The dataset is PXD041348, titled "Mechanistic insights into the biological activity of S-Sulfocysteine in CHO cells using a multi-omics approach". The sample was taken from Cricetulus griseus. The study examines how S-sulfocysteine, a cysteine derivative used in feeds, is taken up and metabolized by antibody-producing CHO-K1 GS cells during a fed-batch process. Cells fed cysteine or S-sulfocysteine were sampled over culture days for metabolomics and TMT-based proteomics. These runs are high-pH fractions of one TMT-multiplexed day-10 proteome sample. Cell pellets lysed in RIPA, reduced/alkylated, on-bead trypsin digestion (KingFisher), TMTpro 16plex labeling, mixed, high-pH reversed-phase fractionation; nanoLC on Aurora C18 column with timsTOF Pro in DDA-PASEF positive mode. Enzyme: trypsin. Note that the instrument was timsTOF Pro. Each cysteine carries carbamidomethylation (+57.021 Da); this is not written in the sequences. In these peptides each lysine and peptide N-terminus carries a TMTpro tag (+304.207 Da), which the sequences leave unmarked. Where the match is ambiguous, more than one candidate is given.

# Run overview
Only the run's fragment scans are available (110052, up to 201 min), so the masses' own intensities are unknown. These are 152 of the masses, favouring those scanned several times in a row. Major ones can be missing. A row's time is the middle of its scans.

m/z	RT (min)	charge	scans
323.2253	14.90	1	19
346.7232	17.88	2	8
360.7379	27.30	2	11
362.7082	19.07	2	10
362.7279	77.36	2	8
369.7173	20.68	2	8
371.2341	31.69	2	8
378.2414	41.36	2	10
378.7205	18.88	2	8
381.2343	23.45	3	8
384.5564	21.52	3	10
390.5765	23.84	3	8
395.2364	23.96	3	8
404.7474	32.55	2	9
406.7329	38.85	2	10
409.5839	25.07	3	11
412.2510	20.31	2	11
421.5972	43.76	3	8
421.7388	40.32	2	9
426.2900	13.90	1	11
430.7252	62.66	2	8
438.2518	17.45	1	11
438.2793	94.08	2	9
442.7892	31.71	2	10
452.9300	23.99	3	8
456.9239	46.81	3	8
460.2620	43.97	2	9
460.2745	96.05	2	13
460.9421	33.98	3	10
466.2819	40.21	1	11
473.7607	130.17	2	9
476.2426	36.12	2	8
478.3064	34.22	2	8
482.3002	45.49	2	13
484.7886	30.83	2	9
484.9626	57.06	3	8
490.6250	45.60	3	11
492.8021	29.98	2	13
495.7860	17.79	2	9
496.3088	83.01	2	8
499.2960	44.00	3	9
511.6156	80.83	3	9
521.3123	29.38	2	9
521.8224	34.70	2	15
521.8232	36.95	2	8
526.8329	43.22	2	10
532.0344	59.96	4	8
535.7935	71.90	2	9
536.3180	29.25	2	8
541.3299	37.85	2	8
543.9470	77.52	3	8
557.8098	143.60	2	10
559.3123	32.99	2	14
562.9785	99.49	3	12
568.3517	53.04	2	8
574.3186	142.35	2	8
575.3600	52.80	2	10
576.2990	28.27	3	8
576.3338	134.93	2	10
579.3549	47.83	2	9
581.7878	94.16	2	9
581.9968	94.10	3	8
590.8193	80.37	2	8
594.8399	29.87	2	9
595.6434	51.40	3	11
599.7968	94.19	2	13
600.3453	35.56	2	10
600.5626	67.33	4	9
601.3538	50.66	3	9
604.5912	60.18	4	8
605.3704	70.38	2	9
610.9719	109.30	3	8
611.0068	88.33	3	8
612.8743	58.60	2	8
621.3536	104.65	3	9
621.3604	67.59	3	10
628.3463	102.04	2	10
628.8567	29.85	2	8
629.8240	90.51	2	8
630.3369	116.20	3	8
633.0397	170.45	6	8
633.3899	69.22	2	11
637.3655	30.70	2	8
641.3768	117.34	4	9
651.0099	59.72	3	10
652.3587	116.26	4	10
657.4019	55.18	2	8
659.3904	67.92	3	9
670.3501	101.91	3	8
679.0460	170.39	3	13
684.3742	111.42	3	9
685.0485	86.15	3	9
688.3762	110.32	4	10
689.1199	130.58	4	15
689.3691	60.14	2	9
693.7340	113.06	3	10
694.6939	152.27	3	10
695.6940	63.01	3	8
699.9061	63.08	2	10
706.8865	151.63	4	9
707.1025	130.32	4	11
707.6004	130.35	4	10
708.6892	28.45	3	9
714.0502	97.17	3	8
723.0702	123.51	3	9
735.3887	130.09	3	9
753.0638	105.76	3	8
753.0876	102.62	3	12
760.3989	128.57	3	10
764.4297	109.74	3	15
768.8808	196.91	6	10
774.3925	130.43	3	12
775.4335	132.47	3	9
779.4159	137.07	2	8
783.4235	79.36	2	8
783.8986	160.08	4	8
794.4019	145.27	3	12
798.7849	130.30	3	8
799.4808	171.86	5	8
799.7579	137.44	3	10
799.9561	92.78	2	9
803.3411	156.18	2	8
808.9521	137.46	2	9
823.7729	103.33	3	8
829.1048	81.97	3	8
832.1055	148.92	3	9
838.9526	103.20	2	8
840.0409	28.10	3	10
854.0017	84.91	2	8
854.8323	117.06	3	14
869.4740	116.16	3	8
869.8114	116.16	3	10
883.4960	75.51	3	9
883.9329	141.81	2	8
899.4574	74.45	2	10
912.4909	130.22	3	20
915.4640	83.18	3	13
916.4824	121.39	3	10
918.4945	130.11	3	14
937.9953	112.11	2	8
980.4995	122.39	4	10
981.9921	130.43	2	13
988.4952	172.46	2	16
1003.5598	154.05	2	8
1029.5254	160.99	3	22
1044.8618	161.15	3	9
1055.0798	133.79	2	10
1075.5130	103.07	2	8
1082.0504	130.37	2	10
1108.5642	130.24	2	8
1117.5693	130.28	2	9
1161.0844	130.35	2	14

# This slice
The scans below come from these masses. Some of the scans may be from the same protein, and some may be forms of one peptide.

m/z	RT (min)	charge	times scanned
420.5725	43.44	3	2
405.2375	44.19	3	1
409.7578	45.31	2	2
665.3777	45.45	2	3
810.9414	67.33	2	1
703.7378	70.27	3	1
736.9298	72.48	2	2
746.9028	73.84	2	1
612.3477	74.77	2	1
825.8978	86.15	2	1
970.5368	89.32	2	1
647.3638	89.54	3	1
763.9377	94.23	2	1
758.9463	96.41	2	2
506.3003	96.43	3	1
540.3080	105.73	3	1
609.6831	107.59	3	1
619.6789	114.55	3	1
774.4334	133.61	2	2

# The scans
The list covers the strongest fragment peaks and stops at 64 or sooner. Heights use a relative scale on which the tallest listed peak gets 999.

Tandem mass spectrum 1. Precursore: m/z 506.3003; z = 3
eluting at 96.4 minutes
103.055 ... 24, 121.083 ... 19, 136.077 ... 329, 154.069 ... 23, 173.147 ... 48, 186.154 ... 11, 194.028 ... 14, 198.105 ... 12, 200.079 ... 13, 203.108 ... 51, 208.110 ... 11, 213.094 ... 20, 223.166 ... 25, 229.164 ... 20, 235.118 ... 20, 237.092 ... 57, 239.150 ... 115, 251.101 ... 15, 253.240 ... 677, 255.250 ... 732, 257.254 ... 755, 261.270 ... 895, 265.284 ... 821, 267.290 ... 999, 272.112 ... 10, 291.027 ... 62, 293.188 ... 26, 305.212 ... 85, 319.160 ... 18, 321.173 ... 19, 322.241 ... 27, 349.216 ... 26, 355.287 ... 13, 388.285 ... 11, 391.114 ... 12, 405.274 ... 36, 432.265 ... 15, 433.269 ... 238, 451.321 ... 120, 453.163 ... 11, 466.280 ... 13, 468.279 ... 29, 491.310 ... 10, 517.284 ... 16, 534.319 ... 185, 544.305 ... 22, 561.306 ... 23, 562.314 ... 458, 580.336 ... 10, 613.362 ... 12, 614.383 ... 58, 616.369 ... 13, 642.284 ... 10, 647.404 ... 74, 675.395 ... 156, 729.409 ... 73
Suggested sequence: QELIDYK
Estimated confidence: firm
Alternative assignments: none in contention
Source protein: Golgin subfamily A member 5 (Golga5, G3I1H4)
Fragment annotation: {"imm(Y)": 136.077, "cleaved tag": 305.212, "a1": 405.274, "b1": 433.269, "y1": 451.321, "a2": 534.319, "b2-H2O": 544.305, "b2": 562.314, "y2": 614.383, "a3": 647.404, "b3": 675.395, "y3": 729.409}

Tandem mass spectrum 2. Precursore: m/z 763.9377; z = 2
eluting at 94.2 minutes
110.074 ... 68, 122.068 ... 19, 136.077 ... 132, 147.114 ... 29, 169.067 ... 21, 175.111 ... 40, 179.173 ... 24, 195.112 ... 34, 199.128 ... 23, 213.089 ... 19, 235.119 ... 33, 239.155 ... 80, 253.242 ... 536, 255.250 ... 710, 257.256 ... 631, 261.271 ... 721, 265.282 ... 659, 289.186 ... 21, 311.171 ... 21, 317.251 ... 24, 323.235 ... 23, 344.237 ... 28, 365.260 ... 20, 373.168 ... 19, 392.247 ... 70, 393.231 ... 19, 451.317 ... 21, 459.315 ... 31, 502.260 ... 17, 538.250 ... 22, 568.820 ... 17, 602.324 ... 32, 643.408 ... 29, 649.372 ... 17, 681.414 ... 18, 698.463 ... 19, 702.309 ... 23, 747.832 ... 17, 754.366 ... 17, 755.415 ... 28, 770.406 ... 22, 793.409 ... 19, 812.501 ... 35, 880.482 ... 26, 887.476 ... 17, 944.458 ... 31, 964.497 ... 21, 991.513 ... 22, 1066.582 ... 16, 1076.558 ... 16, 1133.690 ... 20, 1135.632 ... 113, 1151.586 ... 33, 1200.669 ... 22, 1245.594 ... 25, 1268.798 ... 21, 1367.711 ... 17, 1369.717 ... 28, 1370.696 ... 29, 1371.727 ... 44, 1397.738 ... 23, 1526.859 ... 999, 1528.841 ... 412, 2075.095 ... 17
Suggested sequence: no confident match

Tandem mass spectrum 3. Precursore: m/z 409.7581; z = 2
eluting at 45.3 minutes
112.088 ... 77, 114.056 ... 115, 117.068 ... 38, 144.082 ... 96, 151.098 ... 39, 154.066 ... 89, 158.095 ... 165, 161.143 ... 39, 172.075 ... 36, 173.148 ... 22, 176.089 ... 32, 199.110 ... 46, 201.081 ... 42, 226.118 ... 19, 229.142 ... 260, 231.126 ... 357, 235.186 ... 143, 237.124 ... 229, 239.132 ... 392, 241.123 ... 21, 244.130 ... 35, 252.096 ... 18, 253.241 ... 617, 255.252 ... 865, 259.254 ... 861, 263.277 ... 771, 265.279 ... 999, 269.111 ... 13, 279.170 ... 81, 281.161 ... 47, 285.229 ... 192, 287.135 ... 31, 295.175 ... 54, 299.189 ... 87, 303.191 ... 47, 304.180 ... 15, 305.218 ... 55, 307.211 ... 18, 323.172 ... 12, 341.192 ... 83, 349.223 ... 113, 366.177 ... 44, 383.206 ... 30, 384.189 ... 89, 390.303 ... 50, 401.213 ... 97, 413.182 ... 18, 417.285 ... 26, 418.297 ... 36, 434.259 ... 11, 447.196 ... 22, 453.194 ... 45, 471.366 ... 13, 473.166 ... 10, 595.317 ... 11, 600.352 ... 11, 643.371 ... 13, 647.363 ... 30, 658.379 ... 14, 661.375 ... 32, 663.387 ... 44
Suggested sequence: no confident match

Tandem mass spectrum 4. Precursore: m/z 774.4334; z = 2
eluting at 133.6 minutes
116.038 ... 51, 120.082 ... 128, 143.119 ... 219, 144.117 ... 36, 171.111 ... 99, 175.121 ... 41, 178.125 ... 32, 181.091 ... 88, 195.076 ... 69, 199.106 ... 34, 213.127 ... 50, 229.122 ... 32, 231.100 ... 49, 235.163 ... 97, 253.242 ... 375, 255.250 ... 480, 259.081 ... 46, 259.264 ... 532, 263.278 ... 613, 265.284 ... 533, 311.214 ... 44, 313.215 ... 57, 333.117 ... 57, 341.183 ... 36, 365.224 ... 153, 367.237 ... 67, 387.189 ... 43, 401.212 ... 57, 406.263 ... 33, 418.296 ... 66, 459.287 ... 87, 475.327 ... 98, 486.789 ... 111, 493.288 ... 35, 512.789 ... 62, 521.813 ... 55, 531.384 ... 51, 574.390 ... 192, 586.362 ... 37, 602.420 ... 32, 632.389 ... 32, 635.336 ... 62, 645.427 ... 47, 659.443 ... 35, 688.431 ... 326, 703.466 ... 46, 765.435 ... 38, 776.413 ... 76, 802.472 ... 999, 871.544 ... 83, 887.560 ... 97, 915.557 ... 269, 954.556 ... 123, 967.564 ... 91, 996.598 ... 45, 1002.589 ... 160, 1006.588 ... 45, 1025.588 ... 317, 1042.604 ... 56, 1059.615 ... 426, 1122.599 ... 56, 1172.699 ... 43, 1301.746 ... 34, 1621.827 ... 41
Suggested sequence: LGVNNISGIEEV
Estimated confidence: firm
Alternative assignments: none in contention
Source protein: Transcription factor BTF3 (I79_016847, G3I0G1)
Fragment annotation: {"y2-H2O": 229.122, "int SGIE": 387.189, "b1": 418.296, "b2": 475.327, "b3": 574.390, "b4": 688.431, "precursor-H2O++": 765.435, "b5": 802.472, "a6": 887.560, "b6": 915.557, "b7": 1002.589, "b8": 1059.615, "b9": 1172.699, "b10": 1301.746}

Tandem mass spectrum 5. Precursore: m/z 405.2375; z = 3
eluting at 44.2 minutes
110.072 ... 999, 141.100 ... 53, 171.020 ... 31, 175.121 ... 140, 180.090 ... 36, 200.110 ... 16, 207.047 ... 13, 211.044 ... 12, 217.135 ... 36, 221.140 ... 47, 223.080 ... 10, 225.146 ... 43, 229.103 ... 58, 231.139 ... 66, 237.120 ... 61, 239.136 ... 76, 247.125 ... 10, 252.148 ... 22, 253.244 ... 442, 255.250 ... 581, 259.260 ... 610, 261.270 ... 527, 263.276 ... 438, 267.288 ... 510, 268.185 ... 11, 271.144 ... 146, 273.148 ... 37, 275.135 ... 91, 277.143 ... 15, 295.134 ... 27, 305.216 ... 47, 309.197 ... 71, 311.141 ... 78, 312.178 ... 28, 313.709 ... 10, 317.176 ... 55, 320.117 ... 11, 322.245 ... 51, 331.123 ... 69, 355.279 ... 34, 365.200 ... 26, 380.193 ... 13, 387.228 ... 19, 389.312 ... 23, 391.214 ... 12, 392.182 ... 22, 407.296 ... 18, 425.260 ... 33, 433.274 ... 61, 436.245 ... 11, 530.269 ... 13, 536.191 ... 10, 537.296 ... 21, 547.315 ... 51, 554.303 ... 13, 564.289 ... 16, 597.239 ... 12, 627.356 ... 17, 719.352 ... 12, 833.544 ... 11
Suggested sequence: QNLEIHR
Estimated confidence: firm
Alternative assignments: none in contention
Source protein: RNA binding motif protein 6 (Rbm6, A0A8C2MIY9)
Fragment annotation: {"imm(H)": 110.072, "y1": 175.121, "cleaved tag": 305.216, "y2": 312.178, "int EIH": 380.193, "y6++": 391.214, "y3": 425.260, "b1": 433.274, "b2": 547.315, "y4": 554.303}

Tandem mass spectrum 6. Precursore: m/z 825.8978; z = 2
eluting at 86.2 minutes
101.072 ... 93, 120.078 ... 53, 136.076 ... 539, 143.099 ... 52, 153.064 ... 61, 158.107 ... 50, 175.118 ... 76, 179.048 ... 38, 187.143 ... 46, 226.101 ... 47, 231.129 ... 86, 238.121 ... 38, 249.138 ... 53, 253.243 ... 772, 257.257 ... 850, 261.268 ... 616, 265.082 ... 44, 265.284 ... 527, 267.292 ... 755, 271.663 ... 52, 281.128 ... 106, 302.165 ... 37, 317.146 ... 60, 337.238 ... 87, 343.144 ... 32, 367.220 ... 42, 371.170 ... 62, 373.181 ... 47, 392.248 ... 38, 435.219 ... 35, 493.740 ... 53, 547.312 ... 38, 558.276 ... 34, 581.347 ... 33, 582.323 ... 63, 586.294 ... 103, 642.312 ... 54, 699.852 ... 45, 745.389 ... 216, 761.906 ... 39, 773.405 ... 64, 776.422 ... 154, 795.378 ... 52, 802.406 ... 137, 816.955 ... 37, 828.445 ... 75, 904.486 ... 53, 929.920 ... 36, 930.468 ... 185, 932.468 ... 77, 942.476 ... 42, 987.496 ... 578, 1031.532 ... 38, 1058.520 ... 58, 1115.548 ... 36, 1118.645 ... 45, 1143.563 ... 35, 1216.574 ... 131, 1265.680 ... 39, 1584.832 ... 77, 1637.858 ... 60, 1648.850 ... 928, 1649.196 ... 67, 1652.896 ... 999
Suggested sequence: GYGYGQGAGTLSTD
Estimated confidence: firm
Alternative assignments: none in contention
Source protein: Cysteine and glycine-rich protein 1 (Csrp1, G3H3I9)
Fragment annotation: {"imm(Q)": 101.072, "imm(Y)": 136.076, "b3": 582.323, "b4": 745.389, "b5": 802.406, "b6": 930.468, "b7": 987.496, "b8": 1058.520, "b9": 1115.548, "b10": 1216.574}

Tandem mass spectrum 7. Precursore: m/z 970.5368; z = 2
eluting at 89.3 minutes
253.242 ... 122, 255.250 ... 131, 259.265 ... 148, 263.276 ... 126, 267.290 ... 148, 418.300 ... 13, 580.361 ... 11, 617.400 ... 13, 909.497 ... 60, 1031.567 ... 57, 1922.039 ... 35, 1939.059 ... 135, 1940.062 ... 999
Suggested sequence: LAQYEPPQEEK
Estimated confidence: good
Alternative assignments: none in contention
Source protein: c-Myc-binding protein isoform X2 (Mycbp, A0A9J7FE67)
Fragment annotation: {"b1": 418.300, "y2": 580.361, "b5": 909.497, "y6": 1031.567, "precursor": 1940.062}

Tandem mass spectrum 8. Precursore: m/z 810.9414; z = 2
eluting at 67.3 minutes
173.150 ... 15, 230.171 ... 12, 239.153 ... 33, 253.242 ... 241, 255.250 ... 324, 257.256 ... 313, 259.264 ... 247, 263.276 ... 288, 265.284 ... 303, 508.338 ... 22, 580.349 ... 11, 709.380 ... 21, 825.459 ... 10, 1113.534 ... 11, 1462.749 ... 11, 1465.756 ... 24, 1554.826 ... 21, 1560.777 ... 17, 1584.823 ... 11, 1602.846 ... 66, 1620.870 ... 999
Suggested sequence: FQESTSEGK
Estimated confidence: good
Alternative assignments: none in contention
Source protein: RNA binding motif protein 6 (Rbm6, A0A8C2MIY9)
Fragment annotation: {"y2": 508.338, "b3": 709.380, "y5": 825.459, "b7": 1113.534, "precursor": 1620.870}

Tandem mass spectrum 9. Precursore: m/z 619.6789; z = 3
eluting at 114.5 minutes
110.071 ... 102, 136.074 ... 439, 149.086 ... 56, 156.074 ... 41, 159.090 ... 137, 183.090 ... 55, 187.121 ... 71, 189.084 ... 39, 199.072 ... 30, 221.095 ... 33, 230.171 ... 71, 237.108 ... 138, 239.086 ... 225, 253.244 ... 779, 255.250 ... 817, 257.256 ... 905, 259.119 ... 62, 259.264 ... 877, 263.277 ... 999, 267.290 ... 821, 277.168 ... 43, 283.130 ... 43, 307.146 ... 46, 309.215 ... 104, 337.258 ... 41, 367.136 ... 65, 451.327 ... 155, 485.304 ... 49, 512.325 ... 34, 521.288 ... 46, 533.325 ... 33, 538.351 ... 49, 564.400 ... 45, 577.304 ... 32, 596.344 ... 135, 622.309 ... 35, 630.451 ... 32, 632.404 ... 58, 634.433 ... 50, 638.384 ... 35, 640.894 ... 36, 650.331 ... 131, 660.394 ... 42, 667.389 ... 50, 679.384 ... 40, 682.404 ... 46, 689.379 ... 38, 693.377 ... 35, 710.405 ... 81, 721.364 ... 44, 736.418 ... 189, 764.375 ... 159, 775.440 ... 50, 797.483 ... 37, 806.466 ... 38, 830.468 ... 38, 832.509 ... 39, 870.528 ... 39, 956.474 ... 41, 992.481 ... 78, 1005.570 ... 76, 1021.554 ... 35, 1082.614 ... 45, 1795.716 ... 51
Suggested sequence: no reliable match

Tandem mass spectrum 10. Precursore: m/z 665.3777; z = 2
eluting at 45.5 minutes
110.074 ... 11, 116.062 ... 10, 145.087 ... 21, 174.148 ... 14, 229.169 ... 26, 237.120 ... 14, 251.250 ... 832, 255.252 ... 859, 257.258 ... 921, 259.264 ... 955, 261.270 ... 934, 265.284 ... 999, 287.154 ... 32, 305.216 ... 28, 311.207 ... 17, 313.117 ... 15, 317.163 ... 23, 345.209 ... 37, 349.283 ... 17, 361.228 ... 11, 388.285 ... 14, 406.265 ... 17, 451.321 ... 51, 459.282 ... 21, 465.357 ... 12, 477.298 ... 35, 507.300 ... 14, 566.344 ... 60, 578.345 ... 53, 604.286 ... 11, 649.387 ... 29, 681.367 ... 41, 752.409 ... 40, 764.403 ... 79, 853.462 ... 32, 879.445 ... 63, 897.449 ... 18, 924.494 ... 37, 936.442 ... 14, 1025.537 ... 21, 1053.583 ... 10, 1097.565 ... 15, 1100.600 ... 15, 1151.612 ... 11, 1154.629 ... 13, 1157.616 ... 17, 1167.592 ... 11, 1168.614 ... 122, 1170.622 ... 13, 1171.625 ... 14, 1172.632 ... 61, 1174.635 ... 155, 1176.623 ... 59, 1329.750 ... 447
Suggested sequence: TATADDK
Estimated confidence: good
Alternative assignments: none in contention
Source protein: Transcription factor BTF3 (I79_016847, G3I0G1)
Fragment annotation: {"cleaved tag": 305.216, "b1": 406.265, "y1": 451.321, "b2-H2O": 459.282, "b2": 477.298, "y2": 566.344, "b3": 578.345, "b4": 649.387, "y3": 681.367, "y4": 752.409, "b5": 764.403, "y5": 853.462, "b6": 879.445, "y6": 924.494, "precursor": 1329.750}

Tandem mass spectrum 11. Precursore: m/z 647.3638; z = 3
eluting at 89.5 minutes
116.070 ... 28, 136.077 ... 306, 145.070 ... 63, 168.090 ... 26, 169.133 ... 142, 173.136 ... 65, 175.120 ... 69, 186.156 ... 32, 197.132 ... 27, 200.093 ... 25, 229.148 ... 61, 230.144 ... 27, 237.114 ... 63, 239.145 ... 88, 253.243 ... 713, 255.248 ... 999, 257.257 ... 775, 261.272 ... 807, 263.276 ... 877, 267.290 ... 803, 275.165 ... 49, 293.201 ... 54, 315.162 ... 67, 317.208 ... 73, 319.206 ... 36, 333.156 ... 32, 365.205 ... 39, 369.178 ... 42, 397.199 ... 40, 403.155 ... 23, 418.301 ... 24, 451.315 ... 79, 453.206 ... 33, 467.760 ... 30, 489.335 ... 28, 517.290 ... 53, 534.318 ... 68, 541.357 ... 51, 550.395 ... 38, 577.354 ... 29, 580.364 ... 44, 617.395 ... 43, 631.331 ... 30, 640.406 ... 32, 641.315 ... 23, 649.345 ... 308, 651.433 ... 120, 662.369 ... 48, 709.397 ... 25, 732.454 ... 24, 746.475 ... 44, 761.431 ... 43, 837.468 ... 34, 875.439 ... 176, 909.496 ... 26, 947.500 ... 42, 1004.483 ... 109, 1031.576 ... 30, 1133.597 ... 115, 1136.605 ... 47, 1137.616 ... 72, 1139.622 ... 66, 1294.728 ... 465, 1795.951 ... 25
The same neutral mass as scan 7, in a different charge state and at about the same time. Recurring here: that scan's b1, b5, y2 and y6.
Suggested sequence: LAQYEPPQEEK
Estimated confidence: good
Alternative assignments: none in contention
Source protein: c-Myc-binding protein isoform X2 (Mycbp, A0A9J7FE67)
Fragment annotation: {"imm(Y)": 136.077, "b1": 418.301, "y1": 451.315, "y5++": 467.760, "b2": 489.335, "y2": 580.364, "b3": 617.395, "y3": 709.397, "y4": 837.468, "b5": 909.496, "y6": 1031.576}

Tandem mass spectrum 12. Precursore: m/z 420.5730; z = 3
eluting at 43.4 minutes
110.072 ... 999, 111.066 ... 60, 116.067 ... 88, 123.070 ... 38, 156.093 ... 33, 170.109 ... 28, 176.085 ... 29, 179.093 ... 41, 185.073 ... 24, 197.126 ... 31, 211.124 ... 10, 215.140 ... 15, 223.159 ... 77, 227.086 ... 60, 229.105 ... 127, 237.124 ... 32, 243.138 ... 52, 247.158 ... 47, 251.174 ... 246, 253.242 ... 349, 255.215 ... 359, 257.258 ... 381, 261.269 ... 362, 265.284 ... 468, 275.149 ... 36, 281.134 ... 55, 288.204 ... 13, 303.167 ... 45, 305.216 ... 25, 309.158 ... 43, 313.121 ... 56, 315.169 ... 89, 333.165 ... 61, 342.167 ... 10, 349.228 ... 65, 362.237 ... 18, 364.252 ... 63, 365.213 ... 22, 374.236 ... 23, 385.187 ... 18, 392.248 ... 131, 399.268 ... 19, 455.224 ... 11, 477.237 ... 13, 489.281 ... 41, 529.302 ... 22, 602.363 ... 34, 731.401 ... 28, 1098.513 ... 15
Suggested sequence: SHELSNLR
Estimated confidence: firm
Alternative assignments: none in contention
Source protein: Golgin subfamily A member 5 (Golga5, G3I1H4)
Fragment annotation: {"imm(H)": 110.072, "y2": 288.204, "cleaved tag": 305.216, "int LSN": 315.169, "a1": 364.252, "b1": 392.248, "y4": 489.281, "b2": 529.302, "y5": 602.363, "y6": 731.401}

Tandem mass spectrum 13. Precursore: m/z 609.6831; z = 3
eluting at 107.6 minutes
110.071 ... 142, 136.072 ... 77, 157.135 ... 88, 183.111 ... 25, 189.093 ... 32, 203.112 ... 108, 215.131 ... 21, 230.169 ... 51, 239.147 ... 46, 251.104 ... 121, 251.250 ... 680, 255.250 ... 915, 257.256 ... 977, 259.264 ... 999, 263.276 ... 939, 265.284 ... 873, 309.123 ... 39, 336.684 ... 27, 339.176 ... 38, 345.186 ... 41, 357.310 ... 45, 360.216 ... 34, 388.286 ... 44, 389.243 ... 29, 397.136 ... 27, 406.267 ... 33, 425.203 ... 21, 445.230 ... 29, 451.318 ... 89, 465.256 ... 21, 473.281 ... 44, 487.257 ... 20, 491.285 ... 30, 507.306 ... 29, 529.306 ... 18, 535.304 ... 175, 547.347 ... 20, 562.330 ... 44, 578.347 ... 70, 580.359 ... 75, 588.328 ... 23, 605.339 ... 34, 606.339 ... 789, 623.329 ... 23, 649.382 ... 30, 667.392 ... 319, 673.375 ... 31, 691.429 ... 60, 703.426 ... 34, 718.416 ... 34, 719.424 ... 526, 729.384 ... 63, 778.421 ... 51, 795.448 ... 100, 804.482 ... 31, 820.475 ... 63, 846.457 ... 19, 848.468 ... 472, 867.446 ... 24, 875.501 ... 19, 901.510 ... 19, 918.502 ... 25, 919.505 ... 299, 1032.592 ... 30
Suggested sequence: TEALEALQSEK
Estimated confidence: firm
Alternative assignments: none in contention
Source protein: Golgin subfamily A member 5 (Golga5, G3I1H4)
Fragment annotation: {"b1": 406.267, "y1": 451.318, "a2": 507.306, "b2": 535.304, "a3": 578.347, "y2": 580.359, "b3-H2O": 588.328, "b3": 606.339, "y3-H2O": 649.382, "y3": 667.392, "a4": 691.429, "b4": 719.424, "y4-NH3": 778.421, "y4": 795.448, "a5": 820.475, "b5": 848.468, "b6": 919.505, "b7": 1032.592}

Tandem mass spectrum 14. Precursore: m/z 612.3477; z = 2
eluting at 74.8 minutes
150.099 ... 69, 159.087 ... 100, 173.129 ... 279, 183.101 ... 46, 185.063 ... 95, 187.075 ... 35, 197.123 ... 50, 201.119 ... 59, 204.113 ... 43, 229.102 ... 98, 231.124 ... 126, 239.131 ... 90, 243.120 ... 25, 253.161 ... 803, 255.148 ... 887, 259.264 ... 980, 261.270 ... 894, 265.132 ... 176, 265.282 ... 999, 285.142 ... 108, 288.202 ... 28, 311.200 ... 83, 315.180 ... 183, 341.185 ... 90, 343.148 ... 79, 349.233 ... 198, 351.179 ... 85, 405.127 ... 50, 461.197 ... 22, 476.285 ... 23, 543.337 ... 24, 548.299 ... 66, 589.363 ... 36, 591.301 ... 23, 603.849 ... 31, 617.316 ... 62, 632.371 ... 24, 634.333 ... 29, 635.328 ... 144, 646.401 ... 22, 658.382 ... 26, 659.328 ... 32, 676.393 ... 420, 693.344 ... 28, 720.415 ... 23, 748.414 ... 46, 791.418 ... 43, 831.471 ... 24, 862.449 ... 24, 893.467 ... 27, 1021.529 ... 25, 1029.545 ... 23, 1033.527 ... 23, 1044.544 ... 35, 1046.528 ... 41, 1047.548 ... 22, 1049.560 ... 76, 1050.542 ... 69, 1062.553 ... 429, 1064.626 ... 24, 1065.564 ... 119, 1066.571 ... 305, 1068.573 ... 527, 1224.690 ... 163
Suggested sequence: GADSLTSLR
Estimated confidence: good
Alternative assignments: none in contention
Source protein: Transcription factor BTF3 (I79_016847, G3I0G1)
Fragment annotation: {"y2": 288.202, "y4": 476.285, "b3": 548.299, "y5": 589.363, "b4-H2O": 617.316, "b4": 635.328, "y6-H2O": 658.382, "y6": 676.393, "a5": 720.415, "b5": 748.414, "y7": 791.418, "y8": 862.449, "b8": 1049.560}

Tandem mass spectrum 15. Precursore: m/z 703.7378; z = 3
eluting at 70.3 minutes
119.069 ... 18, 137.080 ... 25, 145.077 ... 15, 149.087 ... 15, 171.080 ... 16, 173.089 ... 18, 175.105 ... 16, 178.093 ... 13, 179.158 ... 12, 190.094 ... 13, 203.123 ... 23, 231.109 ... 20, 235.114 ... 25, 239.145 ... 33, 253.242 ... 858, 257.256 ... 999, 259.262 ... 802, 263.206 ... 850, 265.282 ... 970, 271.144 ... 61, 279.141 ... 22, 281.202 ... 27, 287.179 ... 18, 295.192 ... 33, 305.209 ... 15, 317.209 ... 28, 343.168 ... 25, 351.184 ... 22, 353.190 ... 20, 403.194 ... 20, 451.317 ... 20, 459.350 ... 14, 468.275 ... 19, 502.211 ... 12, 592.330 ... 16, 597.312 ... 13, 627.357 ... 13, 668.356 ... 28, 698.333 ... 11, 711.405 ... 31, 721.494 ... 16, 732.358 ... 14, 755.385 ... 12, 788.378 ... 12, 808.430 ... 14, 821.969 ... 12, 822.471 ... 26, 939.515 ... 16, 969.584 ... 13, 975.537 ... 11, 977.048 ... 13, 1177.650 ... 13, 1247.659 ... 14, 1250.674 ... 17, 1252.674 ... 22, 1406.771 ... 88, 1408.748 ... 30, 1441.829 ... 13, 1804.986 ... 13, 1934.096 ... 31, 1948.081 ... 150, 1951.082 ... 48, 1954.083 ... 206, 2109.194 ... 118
Suggested sequence: YEASVEENKK
Estimated confidence: good
Alternative assignments: none in contention
Source protein: c-Myc-binding protein isoform X2 (Mycbp, A0A9J7FE67)
Fragment annotation: {"y1": 451.317, "b1": 468.275, "b2": 597.312, "b3": 668.356, "b4": 755.385, "y7": 1441.829, "precursor": 2109.194}

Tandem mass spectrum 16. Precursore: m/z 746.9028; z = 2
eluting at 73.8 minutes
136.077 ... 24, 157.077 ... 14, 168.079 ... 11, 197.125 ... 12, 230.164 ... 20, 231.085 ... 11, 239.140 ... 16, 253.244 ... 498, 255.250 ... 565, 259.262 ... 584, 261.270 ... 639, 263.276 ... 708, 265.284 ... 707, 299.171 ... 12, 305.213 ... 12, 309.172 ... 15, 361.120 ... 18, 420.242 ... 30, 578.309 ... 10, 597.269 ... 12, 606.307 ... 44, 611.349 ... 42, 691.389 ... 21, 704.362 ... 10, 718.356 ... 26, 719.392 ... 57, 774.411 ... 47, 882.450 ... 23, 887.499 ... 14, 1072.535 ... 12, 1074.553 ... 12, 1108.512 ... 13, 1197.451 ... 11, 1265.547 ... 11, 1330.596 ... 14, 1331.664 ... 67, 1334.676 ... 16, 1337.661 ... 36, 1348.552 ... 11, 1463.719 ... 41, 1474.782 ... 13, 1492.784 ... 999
Suggested sequence: DGEIYCK
Estimated confidence: good
Alternative assignments: none in contention
Source protein: Cysteine and glycine-rich protein 1 (Csrp1, G3H3I9)
Fragment annotation: {"imm(Y)": 136.077, "cleaved tag": 305.213, "b1": 420.242, "a3": 578.309, "b3": 606.307, "y2": 611.349, "b4": 719.392, "y3": 774.411, "b5": 882.450, "y4": 887.499}

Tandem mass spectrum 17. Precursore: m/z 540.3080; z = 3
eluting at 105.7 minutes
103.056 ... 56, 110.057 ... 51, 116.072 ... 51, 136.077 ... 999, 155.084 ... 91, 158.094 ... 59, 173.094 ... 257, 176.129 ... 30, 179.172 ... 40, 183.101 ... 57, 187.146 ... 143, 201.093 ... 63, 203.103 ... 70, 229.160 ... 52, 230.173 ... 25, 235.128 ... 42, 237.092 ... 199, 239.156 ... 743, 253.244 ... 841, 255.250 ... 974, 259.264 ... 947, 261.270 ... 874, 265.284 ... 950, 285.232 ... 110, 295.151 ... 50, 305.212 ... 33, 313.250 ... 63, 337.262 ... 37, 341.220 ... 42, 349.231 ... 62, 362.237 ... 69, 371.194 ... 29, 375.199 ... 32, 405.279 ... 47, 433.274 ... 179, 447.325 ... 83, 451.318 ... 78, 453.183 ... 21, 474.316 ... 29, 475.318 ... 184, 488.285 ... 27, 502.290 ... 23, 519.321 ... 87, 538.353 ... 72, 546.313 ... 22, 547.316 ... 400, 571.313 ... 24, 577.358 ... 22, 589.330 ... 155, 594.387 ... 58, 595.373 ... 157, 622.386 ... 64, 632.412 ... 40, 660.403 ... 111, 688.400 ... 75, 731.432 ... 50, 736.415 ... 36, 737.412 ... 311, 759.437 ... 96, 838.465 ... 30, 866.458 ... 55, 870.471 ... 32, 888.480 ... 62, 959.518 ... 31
Suggested sequence: QNLAEAVTLAER
Estimated confidence: good
Alternative assignments: none in contention
Source protein: Golgin subfamily A member 5 (Golga5, G3I1H4)
Fragment annotation: {"y1-NH3": 158.094, "y3": 375.199, "a1": 405.279, "b1": 433.274, "y4": 488.285, "a2": 519.321, "b2": 547.316, "y5": 589.330, "a3": 632.412, "b3": 660.403, "y6": 688.400, "b4": 731.432, "y7": 759.437, "y8-H2O": 870.471, "y8": 888.480, "y9": 959.518}

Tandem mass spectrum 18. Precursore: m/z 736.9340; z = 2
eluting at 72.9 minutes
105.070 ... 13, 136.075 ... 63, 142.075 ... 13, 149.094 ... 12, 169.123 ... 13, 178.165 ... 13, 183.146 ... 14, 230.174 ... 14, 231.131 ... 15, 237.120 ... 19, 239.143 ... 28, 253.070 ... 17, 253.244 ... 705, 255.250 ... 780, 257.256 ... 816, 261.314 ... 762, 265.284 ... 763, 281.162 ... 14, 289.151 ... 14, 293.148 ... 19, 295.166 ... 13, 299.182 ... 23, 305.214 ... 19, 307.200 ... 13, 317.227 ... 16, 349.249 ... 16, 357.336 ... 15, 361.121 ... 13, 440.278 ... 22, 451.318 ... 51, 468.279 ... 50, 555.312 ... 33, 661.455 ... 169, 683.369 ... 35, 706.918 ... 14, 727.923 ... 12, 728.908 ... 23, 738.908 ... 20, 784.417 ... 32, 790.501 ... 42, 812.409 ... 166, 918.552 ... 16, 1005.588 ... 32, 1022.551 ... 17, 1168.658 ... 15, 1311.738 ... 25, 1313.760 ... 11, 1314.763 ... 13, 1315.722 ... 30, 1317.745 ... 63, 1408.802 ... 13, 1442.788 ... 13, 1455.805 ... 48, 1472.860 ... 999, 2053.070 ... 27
Suggested sequence: YSQEPIK
Estimated confidence: good
Alternative assignments: none in contention
Source protein: Transcription factor BTF3 (I79_016847, G3I0G1)
Fragment annotation: {"imm(Y)": 136.075, "cleaved tag": 305.214, "a1": 440.278, "y1": 451.318, "b1": 468.279, "b2": 555.312, "y3": 661.455, "b3": 683.369, "precursor-H2O++": 727.923, "a4": 784.417, "y4": 790.501, "b4": 812.409, "y5": 918.552, "y6": 1005.588, "b6": 1022.551, "precursor": 1472.860}

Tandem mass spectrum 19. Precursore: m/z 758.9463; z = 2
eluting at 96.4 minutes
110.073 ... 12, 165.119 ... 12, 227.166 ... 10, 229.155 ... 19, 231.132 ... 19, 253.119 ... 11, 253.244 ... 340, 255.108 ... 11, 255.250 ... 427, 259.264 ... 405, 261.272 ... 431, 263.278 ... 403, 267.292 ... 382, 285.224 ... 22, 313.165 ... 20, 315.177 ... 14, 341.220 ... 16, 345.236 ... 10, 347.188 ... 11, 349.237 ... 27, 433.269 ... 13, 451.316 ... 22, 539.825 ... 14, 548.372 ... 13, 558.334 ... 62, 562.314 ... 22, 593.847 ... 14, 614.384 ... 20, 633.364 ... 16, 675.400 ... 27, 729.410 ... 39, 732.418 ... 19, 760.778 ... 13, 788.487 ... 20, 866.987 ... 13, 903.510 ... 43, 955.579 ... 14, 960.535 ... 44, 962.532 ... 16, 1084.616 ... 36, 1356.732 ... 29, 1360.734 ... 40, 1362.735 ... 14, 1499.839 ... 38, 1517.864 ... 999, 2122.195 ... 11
The same neutral mass as scan 1, at another charge and at about the same time. Recurring here: scan 1's b1, b2, b3, y1, y2 and y3.
Suggested sequence: QELIDYK
Estimated confidence: good
Alternative assignments: none in contention
Source protein: Golgin subfamily A member 5 (Golga5, G3I1H4)
Fragment annotation: {"b1": 433.269, "y1": 451.316, "b2": 562.314, "y2": 614.384, "b3": 675.400, "y3": 729.410, "b4": 788.487, "b5": 903.510, "y5": 955.579, "y6": 1084.616}

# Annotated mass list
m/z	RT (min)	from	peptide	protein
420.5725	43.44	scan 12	SHELSNLR	Golga5
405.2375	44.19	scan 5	QNLEIHR	Rbm6
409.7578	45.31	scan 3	unknown	-
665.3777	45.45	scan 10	TATADDK	Transcription factor BTF3 (G3I0G1)
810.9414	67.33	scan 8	FQESTSEGK	Rbm6
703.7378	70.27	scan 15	YEASVEENKK	Mycbp
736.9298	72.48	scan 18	YSQEPIK	Transcription factor BTF3 (G3I0G1)
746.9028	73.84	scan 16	DGEIYCK	Csrp1
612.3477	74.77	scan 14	GADSLTSLR	Transcription factor BTF3 (G3I0G1)
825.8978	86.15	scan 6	GYGYGQGAGTLSTD	Csrp1
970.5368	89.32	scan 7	LAQYEPPQEEK	Mycbp
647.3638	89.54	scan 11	LAQYEPPQEEK	Mycbp
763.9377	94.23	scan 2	unknown	-
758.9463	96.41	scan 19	QELIDYK	Golga5
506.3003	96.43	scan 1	QELIDYK	Golga5
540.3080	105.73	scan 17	QNLAEAVTLAER	Golga5
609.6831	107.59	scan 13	TEALEALQSEK	Golga5
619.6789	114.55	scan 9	unknown	-
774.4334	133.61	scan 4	LGVNNISGIEEV	Transcription factor BTF3 (G3I0G1)

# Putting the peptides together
- Scans 1, 12, 13, 17 and 19: 4 peptides of Golgin subfamily A member 5 (Golga5, G3I1H4). These scans cover residues 223-230, 321-331, 389-400 and 428-434 of its 733 residues.
- Scans 4, 10, 14 and 18: 4 peptides of Transcription factor BTF3 (I79_016847, G3I0G1). These scans cover residues 80-86, 95-106, 155-163 and 251-257 of its 528 residues.
- Scans 5 and 8: 2 peptides of RNA binding motif protein 6 (Rbm6, A0A8C2MIY9). These scans cover residues 860-868 and 979-985 of its 1119 residues.
- Scans 6 and 16: 2 peptides of Cysteine and glycine-rich protein 1 (Csrp1, G3H3I9). These scans cover residues 70-83 and 162-168 of its 193 residues.
- Scans 7, 11 and 15: 2 peptides of c-Myc-binding protein isoform X2 (Mycbp, A0A9J7FE67). These scans cover residues 99-108 and 113-123 of its 126 residues.